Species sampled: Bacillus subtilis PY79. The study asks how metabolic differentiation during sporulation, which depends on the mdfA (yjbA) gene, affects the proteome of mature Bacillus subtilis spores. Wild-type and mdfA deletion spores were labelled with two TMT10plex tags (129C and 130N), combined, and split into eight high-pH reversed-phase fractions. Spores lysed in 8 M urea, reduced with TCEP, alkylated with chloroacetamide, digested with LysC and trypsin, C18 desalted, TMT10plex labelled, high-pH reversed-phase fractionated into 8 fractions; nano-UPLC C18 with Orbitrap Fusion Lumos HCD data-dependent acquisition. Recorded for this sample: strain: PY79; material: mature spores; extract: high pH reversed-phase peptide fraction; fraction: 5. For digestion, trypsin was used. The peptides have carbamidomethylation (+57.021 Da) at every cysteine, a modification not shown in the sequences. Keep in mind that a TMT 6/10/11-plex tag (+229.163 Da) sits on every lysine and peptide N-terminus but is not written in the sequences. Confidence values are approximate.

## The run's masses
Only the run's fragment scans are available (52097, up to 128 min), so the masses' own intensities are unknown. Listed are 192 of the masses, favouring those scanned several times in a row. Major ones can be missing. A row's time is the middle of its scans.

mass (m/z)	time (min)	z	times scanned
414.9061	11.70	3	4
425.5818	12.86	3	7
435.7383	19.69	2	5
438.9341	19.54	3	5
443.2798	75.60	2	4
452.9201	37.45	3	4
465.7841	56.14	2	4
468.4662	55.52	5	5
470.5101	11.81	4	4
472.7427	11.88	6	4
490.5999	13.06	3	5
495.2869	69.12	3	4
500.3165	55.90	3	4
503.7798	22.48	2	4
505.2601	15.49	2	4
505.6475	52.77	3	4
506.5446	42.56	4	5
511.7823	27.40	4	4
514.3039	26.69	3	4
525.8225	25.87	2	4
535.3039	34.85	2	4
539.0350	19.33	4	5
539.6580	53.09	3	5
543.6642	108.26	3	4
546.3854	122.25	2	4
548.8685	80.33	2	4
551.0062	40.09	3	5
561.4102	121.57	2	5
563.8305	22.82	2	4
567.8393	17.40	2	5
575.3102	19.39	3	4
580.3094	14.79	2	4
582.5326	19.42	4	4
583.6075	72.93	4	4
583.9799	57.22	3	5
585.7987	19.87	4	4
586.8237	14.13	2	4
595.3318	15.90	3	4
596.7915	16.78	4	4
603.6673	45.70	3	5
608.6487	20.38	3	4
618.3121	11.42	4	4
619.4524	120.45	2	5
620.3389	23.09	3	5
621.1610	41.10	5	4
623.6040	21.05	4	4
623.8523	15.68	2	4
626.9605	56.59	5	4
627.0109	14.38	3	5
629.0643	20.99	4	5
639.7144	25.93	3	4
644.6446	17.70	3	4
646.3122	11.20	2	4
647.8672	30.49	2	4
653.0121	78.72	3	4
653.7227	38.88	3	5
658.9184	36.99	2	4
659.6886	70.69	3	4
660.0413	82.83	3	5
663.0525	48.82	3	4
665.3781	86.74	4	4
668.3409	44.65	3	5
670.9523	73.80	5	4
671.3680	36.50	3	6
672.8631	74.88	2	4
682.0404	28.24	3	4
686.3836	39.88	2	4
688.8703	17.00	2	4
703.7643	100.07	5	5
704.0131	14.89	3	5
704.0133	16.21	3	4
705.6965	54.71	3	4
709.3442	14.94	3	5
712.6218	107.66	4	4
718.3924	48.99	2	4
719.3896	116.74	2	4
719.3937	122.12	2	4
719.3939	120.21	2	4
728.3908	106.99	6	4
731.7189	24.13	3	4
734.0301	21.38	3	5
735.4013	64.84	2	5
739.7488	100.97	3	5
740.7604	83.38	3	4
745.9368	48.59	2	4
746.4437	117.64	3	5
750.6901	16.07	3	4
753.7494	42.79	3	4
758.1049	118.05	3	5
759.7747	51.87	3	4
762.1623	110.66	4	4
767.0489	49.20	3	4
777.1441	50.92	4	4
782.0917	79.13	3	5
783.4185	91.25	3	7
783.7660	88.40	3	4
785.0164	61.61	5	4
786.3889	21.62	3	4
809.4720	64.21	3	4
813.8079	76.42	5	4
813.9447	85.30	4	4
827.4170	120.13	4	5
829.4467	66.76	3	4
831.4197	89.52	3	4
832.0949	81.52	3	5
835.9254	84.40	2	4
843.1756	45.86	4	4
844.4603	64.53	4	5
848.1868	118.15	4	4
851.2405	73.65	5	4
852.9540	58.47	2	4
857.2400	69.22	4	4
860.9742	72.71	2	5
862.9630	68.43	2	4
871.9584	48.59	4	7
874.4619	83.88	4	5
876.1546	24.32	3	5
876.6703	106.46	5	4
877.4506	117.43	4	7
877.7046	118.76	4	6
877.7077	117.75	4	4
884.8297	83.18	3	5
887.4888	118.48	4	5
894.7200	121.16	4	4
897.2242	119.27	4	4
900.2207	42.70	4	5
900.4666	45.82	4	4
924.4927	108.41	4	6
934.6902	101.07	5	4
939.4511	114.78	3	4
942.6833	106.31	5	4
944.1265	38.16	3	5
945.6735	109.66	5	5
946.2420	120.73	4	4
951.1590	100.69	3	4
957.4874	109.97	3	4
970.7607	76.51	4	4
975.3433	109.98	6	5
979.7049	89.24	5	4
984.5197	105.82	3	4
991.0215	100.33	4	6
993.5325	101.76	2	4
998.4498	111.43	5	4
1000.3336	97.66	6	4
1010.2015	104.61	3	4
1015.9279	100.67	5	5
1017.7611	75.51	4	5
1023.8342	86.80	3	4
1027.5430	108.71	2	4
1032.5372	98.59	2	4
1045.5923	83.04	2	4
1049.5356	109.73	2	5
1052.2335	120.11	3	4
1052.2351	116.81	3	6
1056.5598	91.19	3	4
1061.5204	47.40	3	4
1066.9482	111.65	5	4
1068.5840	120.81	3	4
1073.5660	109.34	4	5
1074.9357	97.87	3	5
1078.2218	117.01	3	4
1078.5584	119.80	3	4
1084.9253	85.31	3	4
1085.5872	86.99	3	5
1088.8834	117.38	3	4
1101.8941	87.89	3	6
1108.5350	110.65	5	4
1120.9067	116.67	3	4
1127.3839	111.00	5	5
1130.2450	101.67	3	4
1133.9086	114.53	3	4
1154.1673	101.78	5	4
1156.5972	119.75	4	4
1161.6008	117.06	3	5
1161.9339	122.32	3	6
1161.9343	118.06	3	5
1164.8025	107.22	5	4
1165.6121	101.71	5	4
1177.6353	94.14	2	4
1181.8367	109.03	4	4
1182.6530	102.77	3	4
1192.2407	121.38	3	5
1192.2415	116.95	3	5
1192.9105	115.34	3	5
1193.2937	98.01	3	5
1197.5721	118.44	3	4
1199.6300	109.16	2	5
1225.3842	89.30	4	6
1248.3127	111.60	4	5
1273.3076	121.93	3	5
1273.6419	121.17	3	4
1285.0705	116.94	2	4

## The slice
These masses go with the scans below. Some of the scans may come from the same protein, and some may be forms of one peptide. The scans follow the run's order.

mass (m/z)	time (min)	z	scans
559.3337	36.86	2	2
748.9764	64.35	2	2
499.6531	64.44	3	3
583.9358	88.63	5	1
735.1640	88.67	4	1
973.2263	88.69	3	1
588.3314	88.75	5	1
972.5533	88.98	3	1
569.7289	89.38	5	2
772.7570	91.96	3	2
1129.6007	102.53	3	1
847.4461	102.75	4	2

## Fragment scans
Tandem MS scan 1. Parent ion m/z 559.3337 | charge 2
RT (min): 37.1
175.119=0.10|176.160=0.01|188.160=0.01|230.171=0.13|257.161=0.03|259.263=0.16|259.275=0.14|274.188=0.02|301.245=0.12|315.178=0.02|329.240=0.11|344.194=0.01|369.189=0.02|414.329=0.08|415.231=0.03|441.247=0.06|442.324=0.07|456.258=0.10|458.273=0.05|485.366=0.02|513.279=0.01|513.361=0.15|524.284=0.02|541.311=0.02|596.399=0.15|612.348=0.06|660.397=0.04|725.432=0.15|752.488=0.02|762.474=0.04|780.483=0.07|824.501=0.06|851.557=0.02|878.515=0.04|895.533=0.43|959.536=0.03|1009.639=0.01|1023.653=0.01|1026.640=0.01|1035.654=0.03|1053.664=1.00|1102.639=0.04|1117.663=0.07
Call: VIAM[Oxidation]PSVR 0.99
From: Dihydrolipoyllysine-residue acetyltransferase component of pyruvate dehydrogenase complex (pdhC, P21883)
Assignments:
  175.119 y1
  274.188 y2
  458.273 y4
  329.240 b1
  442.324 b2
  513.361 b3
  660.397 b4
  257.161 y2-NH3
  344.194 y3-NH3
  441.247 y4-NH3
  541.311 y5-CH4SO
  612.348 y6-CH4SO
  725.432 y7-CH4SO
  596.399 b4-CH4SO
  780.483 b6-CH4SO
  301.245 a1
  414.329 a2
  485.366 a3
  1117.663 prec
  230.171 intact tag

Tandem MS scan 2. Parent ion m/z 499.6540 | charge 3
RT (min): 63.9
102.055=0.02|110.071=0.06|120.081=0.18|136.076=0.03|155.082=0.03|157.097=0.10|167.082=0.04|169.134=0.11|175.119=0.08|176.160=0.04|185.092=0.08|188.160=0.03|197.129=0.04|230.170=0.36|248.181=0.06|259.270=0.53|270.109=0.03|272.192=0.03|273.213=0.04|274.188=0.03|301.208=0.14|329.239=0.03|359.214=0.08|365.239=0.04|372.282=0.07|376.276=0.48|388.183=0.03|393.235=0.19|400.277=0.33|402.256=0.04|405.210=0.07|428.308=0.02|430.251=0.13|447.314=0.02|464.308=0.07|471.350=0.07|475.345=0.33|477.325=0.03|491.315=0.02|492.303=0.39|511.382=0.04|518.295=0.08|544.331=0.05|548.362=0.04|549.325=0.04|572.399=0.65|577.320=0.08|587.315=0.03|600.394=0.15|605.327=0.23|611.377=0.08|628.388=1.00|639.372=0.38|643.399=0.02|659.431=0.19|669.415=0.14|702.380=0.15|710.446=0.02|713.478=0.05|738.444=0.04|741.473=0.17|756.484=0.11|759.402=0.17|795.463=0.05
Call: AVVEIPSPVK 0.99
From: Dihydrolipoyllysine-residue acetyltransferase component of pyruvate dehydrogenase complex (pdhC, P21883)
Assignments:
  376.276 y1
  475.345 y2
  572.399 y3
  659.431 y4
  756.484 y5
  301.208 b1
  400.277 b2
  628.388 b4
  741.473 b5
  273.213 a1
  372.282 a2
  471.350 a3
  600.394 a4
  713.478 a5
  157.097 int(PS-CO)
  167.082 int(PS-H2O)
  169.134 int(PV-CO)
  185.092 int(PS)
  197.129 int(PV)
  102.055 immonium E
  230.170 intact tag

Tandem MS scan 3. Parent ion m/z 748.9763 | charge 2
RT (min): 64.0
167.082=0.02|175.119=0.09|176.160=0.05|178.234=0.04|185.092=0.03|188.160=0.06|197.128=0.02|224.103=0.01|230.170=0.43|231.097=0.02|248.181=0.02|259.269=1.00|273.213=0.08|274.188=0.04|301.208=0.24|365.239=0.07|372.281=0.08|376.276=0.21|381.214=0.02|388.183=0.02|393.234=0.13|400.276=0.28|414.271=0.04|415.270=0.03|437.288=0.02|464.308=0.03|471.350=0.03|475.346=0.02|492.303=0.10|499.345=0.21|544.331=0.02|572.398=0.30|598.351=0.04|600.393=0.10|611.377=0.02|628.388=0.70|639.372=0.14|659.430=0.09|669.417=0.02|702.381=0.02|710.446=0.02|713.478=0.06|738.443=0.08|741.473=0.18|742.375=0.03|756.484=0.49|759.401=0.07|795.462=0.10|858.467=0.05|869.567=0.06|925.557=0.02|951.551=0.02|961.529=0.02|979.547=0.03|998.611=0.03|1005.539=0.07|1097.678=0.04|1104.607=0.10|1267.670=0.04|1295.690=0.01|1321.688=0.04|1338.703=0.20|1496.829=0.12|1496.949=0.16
Same neutral mass as scan 2, at another charge and at about the same time. The peaks in common include scan 2's b2, b4, b5, y1, y2, y3, y4 and y5.
Call: AVVEIPSPVK 0.99
From: Dihydrolipoyllysine-residue acetyltransferase component of pyruvate dehydrogenase complex (pdhC, P21883)
Assignments:
  376.276 y1
  475.346 y2
  572.398 y3
  659.430 y4
  756.484 y5
  869.567 y6
  998.611 y7
  1097.678 y8
  301.208 b1
  400.276 b2
  499.345 b3
  628.388 b4
  741.473 b5
  925.557 b7
  273.213 a1
  372.281 a2
  471.350 a3
  600.393 a4
  713.478 a5
  1496.949 prec
  167.082 int(PS-H2O)
  185.092 int(PS)
  197.128 int(PV)
  381.214 int(PSPV)
  230.170 intact tag
Likely also present: YVFVGPSITER, charge 2, m/z 748.92; its peaks: y1 175.119, b2 492.303, b3 639.372, y6 702.381, b4 738.443, y7 759.401, b5 795.462, y8 858.467, b7 979.547, y9 1005.539, y10 1104.607

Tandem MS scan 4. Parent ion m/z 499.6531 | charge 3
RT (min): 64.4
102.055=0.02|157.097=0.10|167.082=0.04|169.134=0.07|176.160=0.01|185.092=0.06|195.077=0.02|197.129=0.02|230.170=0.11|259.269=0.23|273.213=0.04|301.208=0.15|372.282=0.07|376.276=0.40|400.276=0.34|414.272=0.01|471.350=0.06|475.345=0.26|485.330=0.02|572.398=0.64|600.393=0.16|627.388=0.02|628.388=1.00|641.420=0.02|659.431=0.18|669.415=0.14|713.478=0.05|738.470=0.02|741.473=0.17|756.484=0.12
The same neutral mass as scan 3, in a different charge state and at about the same time. The peaks in common include that scan's b2, b4, b5, y1, y2, y3, y4 and y5.
Call: AVVEIPSPVK 0.99
From: Dihydrolipoyllysine-residue acetyltransferase component of pyruvate dehydrogenase complex (pdhC, P21883)
Assignments:
  376.276 y1
  475.345 y2
  572.398 y3
  659.431 y4
  756.484 y5
  301.208 b1
  400.276 b2
  628.388 b4
  741.473 b5
  641.420 y4-H2O
  738.470 y5-H2O
  273.213 a1
  372.282 a2
  471.350 a3
  600.393 a4
  713.478 a5
  157.097 int(PS-CO)
  167.082 int(PS-H2O)
  169.134 int(PV-CO)
  185.092 int(PS)
  197.129 int(PV)
  102.055 immonium E
  230.170 intact tag

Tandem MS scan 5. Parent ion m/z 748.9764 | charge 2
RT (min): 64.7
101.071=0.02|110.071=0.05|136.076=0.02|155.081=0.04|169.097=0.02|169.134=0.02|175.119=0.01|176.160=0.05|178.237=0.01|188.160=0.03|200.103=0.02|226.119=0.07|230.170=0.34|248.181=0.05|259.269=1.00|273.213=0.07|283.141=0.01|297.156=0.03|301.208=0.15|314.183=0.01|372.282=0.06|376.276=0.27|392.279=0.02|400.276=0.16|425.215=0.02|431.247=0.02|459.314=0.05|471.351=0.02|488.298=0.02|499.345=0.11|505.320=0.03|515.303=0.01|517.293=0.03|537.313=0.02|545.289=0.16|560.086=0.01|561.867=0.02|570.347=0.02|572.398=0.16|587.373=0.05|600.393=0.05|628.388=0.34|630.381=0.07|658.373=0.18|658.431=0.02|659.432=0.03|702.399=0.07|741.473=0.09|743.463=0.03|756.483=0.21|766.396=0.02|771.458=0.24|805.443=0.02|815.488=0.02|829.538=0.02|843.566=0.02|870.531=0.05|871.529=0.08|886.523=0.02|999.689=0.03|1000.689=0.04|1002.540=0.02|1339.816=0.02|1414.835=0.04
Same precursor as scan 3. Shared peaks include scan 3's b2, b3, b4, b5, y1, y3, y4 and y5.
Call: AVVEIPSPVK 0.99
From: Dihydrolipoyllysine-residue acetyltransferase component of pyruvate dehydrogenase complex (pdhC, P21883)
Assignments:
  376.276 y1
  572.398 y3
  659.432 y4
  756.483 y5
  301.208 b1
  400.276 b2
  499.345 b3
  628.388 b4
  741.473 b5
  273.213 a1
  372.282 a2
  471.351 a3
  600.393 a4
  230.170 intact tag

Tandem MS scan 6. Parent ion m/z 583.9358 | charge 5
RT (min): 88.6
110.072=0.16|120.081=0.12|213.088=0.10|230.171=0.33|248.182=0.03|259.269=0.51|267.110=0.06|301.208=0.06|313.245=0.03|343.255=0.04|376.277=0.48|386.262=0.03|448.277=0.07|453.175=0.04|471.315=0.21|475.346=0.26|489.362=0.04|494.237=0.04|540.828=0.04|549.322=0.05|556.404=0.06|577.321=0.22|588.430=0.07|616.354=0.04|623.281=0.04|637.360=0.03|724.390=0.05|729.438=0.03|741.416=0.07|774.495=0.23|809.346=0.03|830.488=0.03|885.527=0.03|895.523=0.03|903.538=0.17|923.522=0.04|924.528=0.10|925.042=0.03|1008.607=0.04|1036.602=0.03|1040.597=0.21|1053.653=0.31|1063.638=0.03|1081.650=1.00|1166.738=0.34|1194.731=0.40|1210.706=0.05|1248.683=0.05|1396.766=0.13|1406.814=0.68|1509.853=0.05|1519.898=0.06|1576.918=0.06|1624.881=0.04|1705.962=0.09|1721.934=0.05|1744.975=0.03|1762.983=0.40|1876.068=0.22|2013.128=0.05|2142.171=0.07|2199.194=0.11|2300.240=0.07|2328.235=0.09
Call: AFEFKLPDIGEGIHEGEIVK 0.99
From: Dihydrolipoyllysine-residue acetyltransferase component of pyruvate dehydrogenase complex (pdhC, P21883)
Assignments:
  376.277 y1
  475.346 y2
  588.430 y3
  774.495 y5
  903.538 y6
  1040.597 y7
  1210.706 y9
  1396.766 y11
  1509.853 y12
  1624.881 y13
  1721.934 y14
  301.208 b1
  448.277 b2
  577.321 b3
  724.390 b4
  1081.650 b5
  1194.731 b6
  1406.814 b8
  1519.898 b9
  1576.918 b10
  1705.962 b11
  1762.983 b12
  1876.068 b13
  2013.128 b14
  2142.171 b15
  2199.194 b16
  2328.235 b17
  885.527 y6-H2O
  1063.638 b5-H2O
  1744.975 b12-H2O
  549.322 a3
  1053.653 a5
  1166.738 a6
  2300.240 a17
  213.088 int(PD)
  267.110 int(HE)
  453.175 int(HEGE)
  110.072 immonium H
  120.081 immonium F
  230.171 intact tag

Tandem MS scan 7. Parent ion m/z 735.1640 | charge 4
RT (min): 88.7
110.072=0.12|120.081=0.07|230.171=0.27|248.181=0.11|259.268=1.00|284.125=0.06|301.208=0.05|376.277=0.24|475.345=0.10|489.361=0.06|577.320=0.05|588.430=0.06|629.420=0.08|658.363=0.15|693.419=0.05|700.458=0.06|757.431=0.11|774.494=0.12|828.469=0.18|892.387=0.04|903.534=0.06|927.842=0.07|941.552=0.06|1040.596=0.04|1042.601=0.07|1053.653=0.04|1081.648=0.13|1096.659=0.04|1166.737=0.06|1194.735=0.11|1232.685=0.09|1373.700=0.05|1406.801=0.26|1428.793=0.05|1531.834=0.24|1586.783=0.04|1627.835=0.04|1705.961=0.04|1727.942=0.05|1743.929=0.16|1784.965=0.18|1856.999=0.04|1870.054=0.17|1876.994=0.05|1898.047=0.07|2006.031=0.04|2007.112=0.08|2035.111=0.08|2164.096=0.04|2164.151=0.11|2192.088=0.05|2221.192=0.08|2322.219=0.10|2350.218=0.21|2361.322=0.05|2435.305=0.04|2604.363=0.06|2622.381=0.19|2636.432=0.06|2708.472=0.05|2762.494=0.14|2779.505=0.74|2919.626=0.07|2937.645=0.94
Compared with scan 6, the neutral mass is about 21.98 Da heavier. Recurring here: that scan's b6, b8, y1, y2, y3, y5, y6 and y7. Shifted by that mass: that scan's b11 to 1727.942, b12 to 1784.965, b13 to 1898.047, b14 to 2035.111, b15 to 2164.151.
Call: AFEFKLPDIGEGIHEGEIVK with a sodium ion in place of a proton (+21.982 Da); the site is not settled 0.90
From: Dihydrolipoyllysine-residue acetyltransferase component of pyruvate dehydrogenase complex (pdhC, P21883)
Assignments:
  376.277 y1
  475.345 y2
  588.430 y3
  774.494 y5
  903.534 y6
  1040.596 y7
  1531.834 y12
  1743.929 y14
  1856.999 y15
  2361.322 y17
  301.208 b1
  577.320 b3
  1081.648 b5
  1194.735 b6
  1406.801 b8
  1727.942 b11
  1784.965 b12
  1898.047 b13
  2035.111 b14
  2164.151 b15
  2221.192 b16
  2350.218 b17
  1053.653 a5
  1166.737 a6
  1870.054 a13
  2007.112 a14
  2322.219 a17
  2937.645 prec
  110.072 immonium H
  120.081 immonium F
  230.171 intact tag

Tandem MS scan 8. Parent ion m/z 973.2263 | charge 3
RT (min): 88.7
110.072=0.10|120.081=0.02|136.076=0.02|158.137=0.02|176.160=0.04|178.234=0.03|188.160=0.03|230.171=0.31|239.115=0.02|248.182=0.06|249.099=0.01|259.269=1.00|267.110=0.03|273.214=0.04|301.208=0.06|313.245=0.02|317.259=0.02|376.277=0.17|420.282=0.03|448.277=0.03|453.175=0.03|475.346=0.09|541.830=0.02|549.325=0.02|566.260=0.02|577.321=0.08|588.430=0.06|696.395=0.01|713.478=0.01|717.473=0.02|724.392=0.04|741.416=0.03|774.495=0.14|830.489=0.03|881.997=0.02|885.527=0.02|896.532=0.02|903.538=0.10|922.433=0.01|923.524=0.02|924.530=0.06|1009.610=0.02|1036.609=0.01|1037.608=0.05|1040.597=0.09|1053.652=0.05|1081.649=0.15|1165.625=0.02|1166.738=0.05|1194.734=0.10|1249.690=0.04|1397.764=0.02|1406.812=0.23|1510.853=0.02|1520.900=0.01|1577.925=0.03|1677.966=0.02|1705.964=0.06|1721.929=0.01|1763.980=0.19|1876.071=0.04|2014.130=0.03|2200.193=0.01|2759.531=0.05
Call: AFEFKLPDIGEGIHEGEIVK isolated at M+2 0.99
From: Dihydrolipoyllysine-residue acetyltransferase component of pyruvate dehydrogenase complex (pdhC, P21883)
Assignments:
  376.277 y1
  475.346 y2
  588.430 y3
  717.473 y4
  774.495 y5
  903.538 y6
  1040.597 y7
  1721.929 y14
  301.208 b1
  448.277 b2
  577.321 b3
  724.392 b4
  1081.649 b5
  1194.734 b6
  1406.812 b8
  1705.964 b11
  881.997 b12²⁺
  1876.071 b13
  885.527 y6-H2O
  273.214 a1
  420.282 a2
  549.325 a3
  696.395 a4
  1053.652 a5
  1166.738 a6
  1677.966 a11
  239.115 int(HE-CO)
  249.099 int(HE-H2O)
  267.110 int(HE)
  453.175 int(HEGE)
  110.072 immonium H
  120.081 immonium F
  230.171 intact tag

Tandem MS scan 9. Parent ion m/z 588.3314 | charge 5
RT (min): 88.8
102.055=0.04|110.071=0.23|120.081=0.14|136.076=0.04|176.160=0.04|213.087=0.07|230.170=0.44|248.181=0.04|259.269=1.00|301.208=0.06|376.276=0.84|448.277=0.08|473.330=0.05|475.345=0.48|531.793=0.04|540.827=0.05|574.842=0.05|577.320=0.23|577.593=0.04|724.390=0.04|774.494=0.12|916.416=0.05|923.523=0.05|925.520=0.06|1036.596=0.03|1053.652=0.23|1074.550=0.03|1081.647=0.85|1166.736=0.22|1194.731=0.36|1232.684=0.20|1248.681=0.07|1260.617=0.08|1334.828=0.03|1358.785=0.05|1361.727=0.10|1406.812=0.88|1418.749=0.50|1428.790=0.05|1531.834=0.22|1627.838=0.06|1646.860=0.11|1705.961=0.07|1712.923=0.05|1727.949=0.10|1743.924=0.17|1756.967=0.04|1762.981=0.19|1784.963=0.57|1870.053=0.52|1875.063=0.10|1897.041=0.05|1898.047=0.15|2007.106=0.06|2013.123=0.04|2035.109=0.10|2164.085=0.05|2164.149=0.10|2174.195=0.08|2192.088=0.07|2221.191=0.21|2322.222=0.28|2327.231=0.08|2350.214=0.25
The same neutral mass as scan 7, in a different charge state and at about the same time. A modification may sit on another residue here, which would move the fragments between the two sites. The peaks in common include scan 7's b15, b16, b17, y1, y2, y5, y12 and y14.
Call: AFEFKLPDIGEGIHEGEIVK and a sodium ion in place of a proton (+21.982 Da), position not fixed by the fragments 0.90
From: Dihydrolipoyllysine-residue acetyltransferase component of pyruvate dehydrogenase complex (pdhC, P21883)
Assignments:
  376.276 y1
  475.345 y2
  774.494 y5
  925.520 y6
  531.793 y7²⁺
  1232.684 y9
  1361.727 y10
  1418.749 y11
  1531.834 y12
  1646.860 y13
  1743.924 y14
  301.208 b1
  448.277 b2
  577.320 b3
  724.390 b4
  1081.647 b5
  1194.731 b6
  1406.812 b8
  1705.961 b11
  1762.981 b12
  2013.123 b14
  2164.149 b15
  2221.191 b16
  2350.214 b17
  1053.652 a5
  1166.736 a6
  2322.222 a17
  213.087 int(PD)
  102.055 immonium E
  110.071 immonium H
  120.081 immonium F
  230.170 intact tag

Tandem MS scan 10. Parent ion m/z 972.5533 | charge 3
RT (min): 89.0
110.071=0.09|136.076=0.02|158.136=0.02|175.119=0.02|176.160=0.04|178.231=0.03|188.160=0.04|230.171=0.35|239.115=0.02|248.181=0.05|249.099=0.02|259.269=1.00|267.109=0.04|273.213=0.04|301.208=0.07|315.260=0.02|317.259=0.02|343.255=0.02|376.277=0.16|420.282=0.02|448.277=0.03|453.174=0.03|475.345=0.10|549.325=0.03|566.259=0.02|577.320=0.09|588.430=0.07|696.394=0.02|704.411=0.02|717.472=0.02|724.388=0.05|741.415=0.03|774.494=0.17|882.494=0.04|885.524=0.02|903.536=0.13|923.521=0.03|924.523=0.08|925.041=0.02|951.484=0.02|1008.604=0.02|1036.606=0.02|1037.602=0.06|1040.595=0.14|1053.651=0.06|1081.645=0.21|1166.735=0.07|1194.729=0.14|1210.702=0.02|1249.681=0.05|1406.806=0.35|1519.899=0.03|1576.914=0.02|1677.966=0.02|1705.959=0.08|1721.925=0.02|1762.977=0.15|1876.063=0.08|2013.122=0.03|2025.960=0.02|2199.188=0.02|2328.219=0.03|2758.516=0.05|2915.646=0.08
The same neutral mass as scan 6, in a different charge state and at about the same time. Shared peaks include scan 6's y1, y2, y3, y5, y6, y7, y9 and y14.
Call: AFEFKLPDIGEGIHEGEIVK 0.99
From: Dihydrolipoyllysine-residue acetyltransferase component of pyruvate dehydrogenase complex (pdhC, P21883)
Assignments:
  376.277 y1
  475.345 y2
  588.430 y3
  717.472 y4
  774.494 y5
  903.536 y6
  1040.595 y7
  1210.702 y9
  1721.925 y14
  301.208 b1
  448.277 b2
  577.320 b3
  724.388 b4
  1081.645 b5
  1194.729 b6
  1406.806 b8
  1519.899 b9
  1576.914 b10
  1705.959 b11
  1762.977 b12
  1876.063 b13
  2013.122 b14
  2199.188 b16
  2328.219 b17
  885.524 y6-H2O
  273.213 a1
  420.282 a2
  549.325 a3
  696.394 a4
  1053.651 a5
  1166.735 a6
  1677.966 a11
  2915.646 prec
  239.115 int(HE-CO)
  249.099 int(HE-H2O)
  267.109 int(HE)
  453.174 int(HEGE)
  110.071 immonium H
  230.171 intact tag

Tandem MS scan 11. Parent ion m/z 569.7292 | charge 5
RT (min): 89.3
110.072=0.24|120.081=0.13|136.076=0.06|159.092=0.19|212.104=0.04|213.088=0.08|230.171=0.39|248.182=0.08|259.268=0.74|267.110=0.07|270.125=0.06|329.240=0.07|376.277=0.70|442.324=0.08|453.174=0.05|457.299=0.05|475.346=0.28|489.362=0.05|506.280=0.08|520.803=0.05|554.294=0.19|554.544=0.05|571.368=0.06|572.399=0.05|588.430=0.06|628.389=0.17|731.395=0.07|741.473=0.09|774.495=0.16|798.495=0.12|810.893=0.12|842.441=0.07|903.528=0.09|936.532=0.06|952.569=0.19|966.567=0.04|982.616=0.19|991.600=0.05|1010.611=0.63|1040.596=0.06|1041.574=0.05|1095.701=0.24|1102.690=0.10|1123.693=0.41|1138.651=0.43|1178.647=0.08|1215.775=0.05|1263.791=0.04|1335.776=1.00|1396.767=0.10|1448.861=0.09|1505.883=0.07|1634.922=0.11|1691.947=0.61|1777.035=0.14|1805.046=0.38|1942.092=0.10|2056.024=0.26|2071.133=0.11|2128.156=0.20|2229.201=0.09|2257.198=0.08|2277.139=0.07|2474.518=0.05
Against scan 10, the neutral mass is about 71.03 Da lighter. The peaks in common include scan 10's y1, y2, y3, y5 and y7. Moved by the same mass: scan 10's b3 to 506.280 (b2 here), b5 to 1010.611 (b4 here), b6 to 1123.693 (b5 here), b8 to 1335.776 (b7 here), b9 to 1448.861 (b8 here).
Call: FEFKLPDIGEGIHEGEIVK 0.99
From: Dihydrolipoyllysine-residue acetyltransferase component of pyruvate dehydrogenase complex (pdhC, P21883)
Assignments:
  376.277 y1
  475.346 y2
  588.430 y3
  774.495 y5
  1040.596 y7
  520.803 y7²⁺
  1396.767 y11
  506.280 b2
  1010.611 b4
  1123.693 b5
  1335.776 b7
  1448.861 b8
  1505.883 b9
  1634.922 b10
  1691.947 b11
  1805.046 b12
  1942.092 b13
  2071.133 b14
  2128.156 b15
  2257.198 b16
  982.616 a4
  1095.701 a5
  1777.035 a12
  2229.201 a16
  213.088 int(PD)
  267.110 int(HE)
  453.174 int(HEGE)
  110.072 immonium H
  120.081 immonium F
  230.171 intact tag

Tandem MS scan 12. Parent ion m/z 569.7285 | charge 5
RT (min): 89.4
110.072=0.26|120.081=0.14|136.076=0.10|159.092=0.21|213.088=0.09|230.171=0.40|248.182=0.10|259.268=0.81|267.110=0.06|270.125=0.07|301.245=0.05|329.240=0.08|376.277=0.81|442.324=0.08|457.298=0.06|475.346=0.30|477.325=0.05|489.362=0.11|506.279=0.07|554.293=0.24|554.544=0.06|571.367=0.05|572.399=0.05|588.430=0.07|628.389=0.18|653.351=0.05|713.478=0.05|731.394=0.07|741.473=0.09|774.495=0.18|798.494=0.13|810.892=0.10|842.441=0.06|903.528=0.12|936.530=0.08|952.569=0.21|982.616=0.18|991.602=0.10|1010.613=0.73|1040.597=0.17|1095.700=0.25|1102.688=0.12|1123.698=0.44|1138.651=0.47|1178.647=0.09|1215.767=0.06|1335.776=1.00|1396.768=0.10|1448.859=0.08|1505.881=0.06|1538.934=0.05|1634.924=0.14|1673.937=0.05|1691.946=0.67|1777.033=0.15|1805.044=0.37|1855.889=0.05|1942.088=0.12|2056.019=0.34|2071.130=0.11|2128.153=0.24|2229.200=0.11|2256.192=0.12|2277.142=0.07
Same precursor as scan 11 and at about the same time. Shared peaks include scan 11's b14, b15, y1, y2, y3, y5, y7 and y11.
Call: FEFKLPDIGEGIHEGEIVK 0.99
From: Dihydrolipoyllysine-residue acetyltransferase component of pyruvate dehydrogenase complex (pdhC, P21883)
Assignments:
  376.277 y1
  475.346 y2
  588.430 y3
  774.495 y5
  1040.597 y7
  1396.768 y11
  506.279 b2
  653.351 b3
  1010.613 b4
  1123.698 b5
  1335.776 b7
  1448.859 b8
  1505.881 b9
  1634.924 b10
  1691.946 b11
  1805.044 b12
  1942.088 b13
  2071.130 b14
  2128.153 b15
  1673.937 b11-H2O
  982.616 a4
  1095.700 a5
  1777.033 a12
  213.088 int(PD)
  267.110 int(HE)
  110.072 immonium H
  120.081 immonium F
  230.171 intact tag

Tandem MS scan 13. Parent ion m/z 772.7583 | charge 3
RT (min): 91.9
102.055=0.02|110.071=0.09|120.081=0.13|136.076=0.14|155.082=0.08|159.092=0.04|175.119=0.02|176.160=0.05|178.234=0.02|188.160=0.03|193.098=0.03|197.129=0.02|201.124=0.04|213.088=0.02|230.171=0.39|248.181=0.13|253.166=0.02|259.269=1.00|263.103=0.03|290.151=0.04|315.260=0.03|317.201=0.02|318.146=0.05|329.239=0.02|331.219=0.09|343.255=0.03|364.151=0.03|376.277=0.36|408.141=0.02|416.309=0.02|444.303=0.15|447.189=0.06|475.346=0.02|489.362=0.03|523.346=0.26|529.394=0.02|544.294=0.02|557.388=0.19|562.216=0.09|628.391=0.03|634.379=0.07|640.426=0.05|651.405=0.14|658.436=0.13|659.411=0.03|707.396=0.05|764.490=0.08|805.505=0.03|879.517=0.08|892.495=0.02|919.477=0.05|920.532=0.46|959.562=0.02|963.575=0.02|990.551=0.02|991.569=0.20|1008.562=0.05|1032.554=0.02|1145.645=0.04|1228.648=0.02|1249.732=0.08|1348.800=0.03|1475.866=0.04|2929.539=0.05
Call: TIITFDAPGYEDLQFK 0.99
From: Dihydrolipoyllysine-residue acetyltransferase component of pyruvate dehydrogenase complex (pdhC, P21883)
Assignments:
  376.277 y1
  523.346 y2
  651.405 y3
  764.490 y4
  879.517 y5
  1008.562 y6
  1228.648 y8
  331.219 b1
  444.303 b2
  557.388 b3
  658.436 b4
  805.505 b5
  920.532 b6
  991.569 b7
  1145.645 b9
  634.379 y3-NH3
  990.551 y6-H2O
  640.426 b4-H2O
  416.309 a2
  529.394 a3
  963.575 a7
  155.082 int(PG)
  263.103 int(FD)
  318.146 int(PGY)
  364.151 int(TFD)
  408.141 int(YED)
  447.189 int(PGYE)
  562.216 int(PGYED)
  102.055 immonium E
  120.081 immonium F
  136.076 immonium Y
  230.171 intact tag

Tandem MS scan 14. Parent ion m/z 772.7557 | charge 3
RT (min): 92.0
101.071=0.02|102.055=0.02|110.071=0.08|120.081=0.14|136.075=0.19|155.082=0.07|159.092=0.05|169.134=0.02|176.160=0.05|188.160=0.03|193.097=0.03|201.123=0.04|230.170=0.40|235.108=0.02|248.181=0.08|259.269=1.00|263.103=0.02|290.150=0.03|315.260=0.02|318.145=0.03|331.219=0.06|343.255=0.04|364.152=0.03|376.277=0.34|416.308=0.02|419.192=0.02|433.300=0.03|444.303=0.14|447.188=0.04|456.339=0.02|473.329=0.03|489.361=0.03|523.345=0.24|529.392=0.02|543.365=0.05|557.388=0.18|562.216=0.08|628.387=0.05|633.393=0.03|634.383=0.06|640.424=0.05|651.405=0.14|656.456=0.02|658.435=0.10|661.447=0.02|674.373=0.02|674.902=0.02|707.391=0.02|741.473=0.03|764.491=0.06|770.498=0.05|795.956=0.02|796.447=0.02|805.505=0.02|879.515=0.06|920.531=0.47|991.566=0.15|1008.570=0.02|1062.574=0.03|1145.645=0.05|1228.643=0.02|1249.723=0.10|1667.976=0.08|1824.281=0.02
The same precursor as scan 13 and at about the same time. Recurring here: scan 13's b7, b9, y1, y2, y3, y4, y5 and y8.
Call: TIITFDAPGYEDLQFK 0.99
From: Dihydrolipoyllysine-residue acetyltransferase component of pyruvate dehydrogenase complex (pdhC, P21883)
Assignments:
  376.277 y1
  523.345 y2
  651.405 y3
  764.491 y4
  879.515 y5
  1228.643 y8
  331.219 b1
  444.303 b2
  557.388 b3
  658.435 b4
  805.505 b5
  920.531 b6
  991.566 b7
  1145.645 b9
  633.393 y3-H2O
  634.383 y3-NH3
  640.424 b4-H2O
  416.308 a2
  529.392 a3
  155.082 int(PG)
  235.108 int(FD-CO)
  263.103 int(FD)
  318.145 int(PGY)
  364.152 int(TFD)
  447.188 int(PGYE)
  562.216 int(PGYED)
  101.071 immonium Q
  102.055 immonium E
  120.081 immonium F
  136.075 immonium Y
  230.170 intact tag

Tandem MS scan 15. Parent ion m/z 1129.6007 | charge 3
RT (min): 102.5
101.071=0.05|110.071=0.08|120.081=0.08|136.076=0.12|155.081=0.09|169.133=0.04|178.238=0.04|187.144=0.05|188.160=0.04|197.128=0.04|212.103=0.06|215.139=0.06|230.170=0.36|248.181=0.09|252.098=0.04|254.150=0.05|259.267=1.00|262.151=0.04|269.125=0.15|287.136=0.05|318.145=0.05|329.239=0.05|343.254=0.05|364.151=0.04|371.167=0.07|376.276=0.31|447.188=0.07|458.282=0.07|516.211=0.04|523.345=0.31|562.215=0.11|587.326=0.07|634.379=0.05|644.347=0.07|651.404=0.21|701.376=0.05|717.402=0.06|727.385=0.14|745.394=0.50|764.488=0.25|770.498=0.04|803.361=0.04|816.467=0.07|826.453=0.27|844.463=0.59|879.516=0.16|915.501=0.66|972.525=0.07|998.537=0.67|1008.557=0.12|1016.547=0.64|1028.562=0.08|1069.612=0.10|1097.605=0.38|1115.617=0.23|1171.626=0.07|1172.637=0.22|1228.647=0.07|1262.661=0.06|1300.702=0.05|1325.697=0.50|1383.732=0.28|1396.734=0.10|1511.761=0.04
Against scan 13, this peptide measures about 1070.53 Da heavier. Recurring here: that scan's y1, y2, y3, y4, y5, y6 and y8.
Call: VEEGTVATVGQTIITFDAPGYEDLQFK 0.99
From: Dihydrolipoyllysine-residue acetyltransferase component of pyruvate dehydrogenase complex (pdhC, P21883)
Assignments:
  376.276 y1
  523.345 y2
  651.404 y3
  764.488 y4
  879.516 y5
  1008.557 y6
  1171.626 y7
  1228.647 y8
  1325.697 y9
  1396.734 y10
  1511.761 y11
  329.239 b1
  458.282 b2
  587.326 b3
  644.347 b4
  745.394 b5
  844.463 b6
  915.501 b7
  1016.547 b8
  1115.617 b9
  1172.637 b10
  1300.702 b11
  634.379 y3-NH3
  727.385 b5-H2O
  826.453 b6-H2O
  998.537 b8-H2O
  1097.605 b9-H2O
  1383.732 b12-H2O
  717.402 a5
  816.467 a6
  155.081 int(PG)
  187.144 int(TI-CO)
  197.128 int(TI-H2O)
  215.139 int(TI)
  269.125 int(GQT-H2O)
  287.136 int(GQT)
  318.145 int(PGY)
  364.151 int(TFD)
  447.188 int(PGYE)
  562.215 int(PGYED)
  101.071 immonium Q
  120.081 immonium F
  136.076 immonium Y
  230.170 intact tag

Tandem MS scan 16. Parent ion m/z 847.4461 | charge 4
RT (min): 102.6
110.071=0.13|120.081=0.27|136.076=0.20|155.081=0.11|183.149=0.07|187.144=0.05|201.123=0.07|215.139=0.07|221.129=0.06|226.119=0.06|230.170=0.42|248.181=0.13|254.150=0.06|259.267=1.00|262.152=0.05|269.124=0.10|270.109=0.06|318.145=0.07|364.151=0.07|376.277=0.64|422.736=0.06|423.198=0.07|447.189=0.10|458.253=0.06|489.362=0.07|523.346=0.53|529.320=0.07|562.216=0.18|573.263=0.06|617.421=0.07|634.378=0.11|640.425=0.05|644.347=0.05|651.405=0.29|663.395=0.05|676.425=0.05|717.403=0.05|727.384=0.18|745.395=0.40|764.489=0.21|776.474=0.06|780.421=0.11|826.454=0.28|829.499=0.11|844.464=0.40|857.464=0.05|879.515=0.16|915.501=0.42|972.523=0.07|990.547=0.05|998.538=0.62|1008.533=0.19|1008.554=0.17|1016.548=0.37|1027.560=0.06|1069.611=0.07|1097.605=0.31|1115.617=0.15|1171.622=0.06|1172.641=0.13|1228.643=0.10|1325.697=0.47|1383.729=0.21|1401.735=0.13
The same neutral mass as scan 15, in a different charge state and at about the same time. Recurring here: scan 15's y2, y3, y4, y5, y6, y7, y8 and y9.
Call: VEEGTVATVGQTIITFDAPGYEDLQFK 0.99
From: Dihydrolipoyllysine-residue acetyltransferase component of pyruvate dehydrogenase complex (pdhC, P21883)
Assignments:
  376.277 y1
  523.346 y2
  651.405 y3
  764.489 y4
  879.515 y5
  1008.554 y6
  1171.622 y7
  1228.643 y8
  1325.697 y9
  644.347 b4
  745.395 b5
  844.464 b6
  915.501 b7
  1016.548 b8
  1115.617 b9
  1172.641 b10
  1401.735 b12
  634.378 y3-NH3
  990.547 y6-H2O
  727.384 b5-H2O
  826.454 b6-H2O
  998.538 b8-H2O
  1097.605 b9-H2O
  1383.729 b12-H2O
  717.403 a5
  155.081 int(PG)
  187.144 int(TI-CO)
  201.123 int(TV)
  215.139 int(TI)
  226.119 int(APG)
  318.145 int(PGY)
  364.151 int(TFD)
  447.189 int(PGYE)
  562.216 int(PGYED)
  120.081 immonium F
  136.076 immonium Y
  230.170 intact tag

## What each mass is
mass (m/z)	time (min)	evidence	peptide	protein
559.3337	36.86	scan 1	VIAM[Oxidation]PSVR	pdhC
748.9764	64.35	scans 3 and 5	AVVEIPSPVK	pdhC
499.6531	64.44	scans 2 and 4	AVVEIPSPVK	pdhC
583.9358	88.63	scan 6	AFEFKLPDIGEGIHEGEIVK	pdhC
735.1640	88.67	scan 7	AFEFKLPDIGEGIHEGEIVK with a sodium ion in place of a proton (+21.982 Da); the site is not settled	pdhC
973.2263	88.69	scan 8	AFEFKLPDIGEGIHEGEIVK isolated at M+2	pdhC
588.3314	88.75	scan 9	AFEFKLPDIGEGIHEGEIVK plus a sodium ion in place of a proton (+21.982 Da), site not determined	pdhC
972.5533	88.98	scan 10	AFEFKLPDIGEGIHEGEIVK	pdhC
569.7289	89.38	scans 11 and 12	FEFKLPDIGEGIHEGEIVK	pdhC
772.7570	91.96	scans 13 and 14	TIITFDAPGYEDLQFK	pdhC
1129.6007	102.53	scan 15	VEEGTVATVGQTIITFDAPGYEDLQFK	pdhC
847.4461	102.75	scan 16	VEEGTVATVGQTIITFDAPGYEDLQFK	pdhC

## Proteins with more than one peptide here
- Scans 1, 2, 3, 4, 5, 6, 7, 8, 9, 10, 11, 12, 13, 14, 15 and 16: 6 peptides of Dihydrolipoyllysine-residue acetyltransferase component of pyruvate dehydrogenase complex (pdhC, P21883). These scans cover residues 2-21, 44-53, 61-87 and 140-147 of its 442 residues.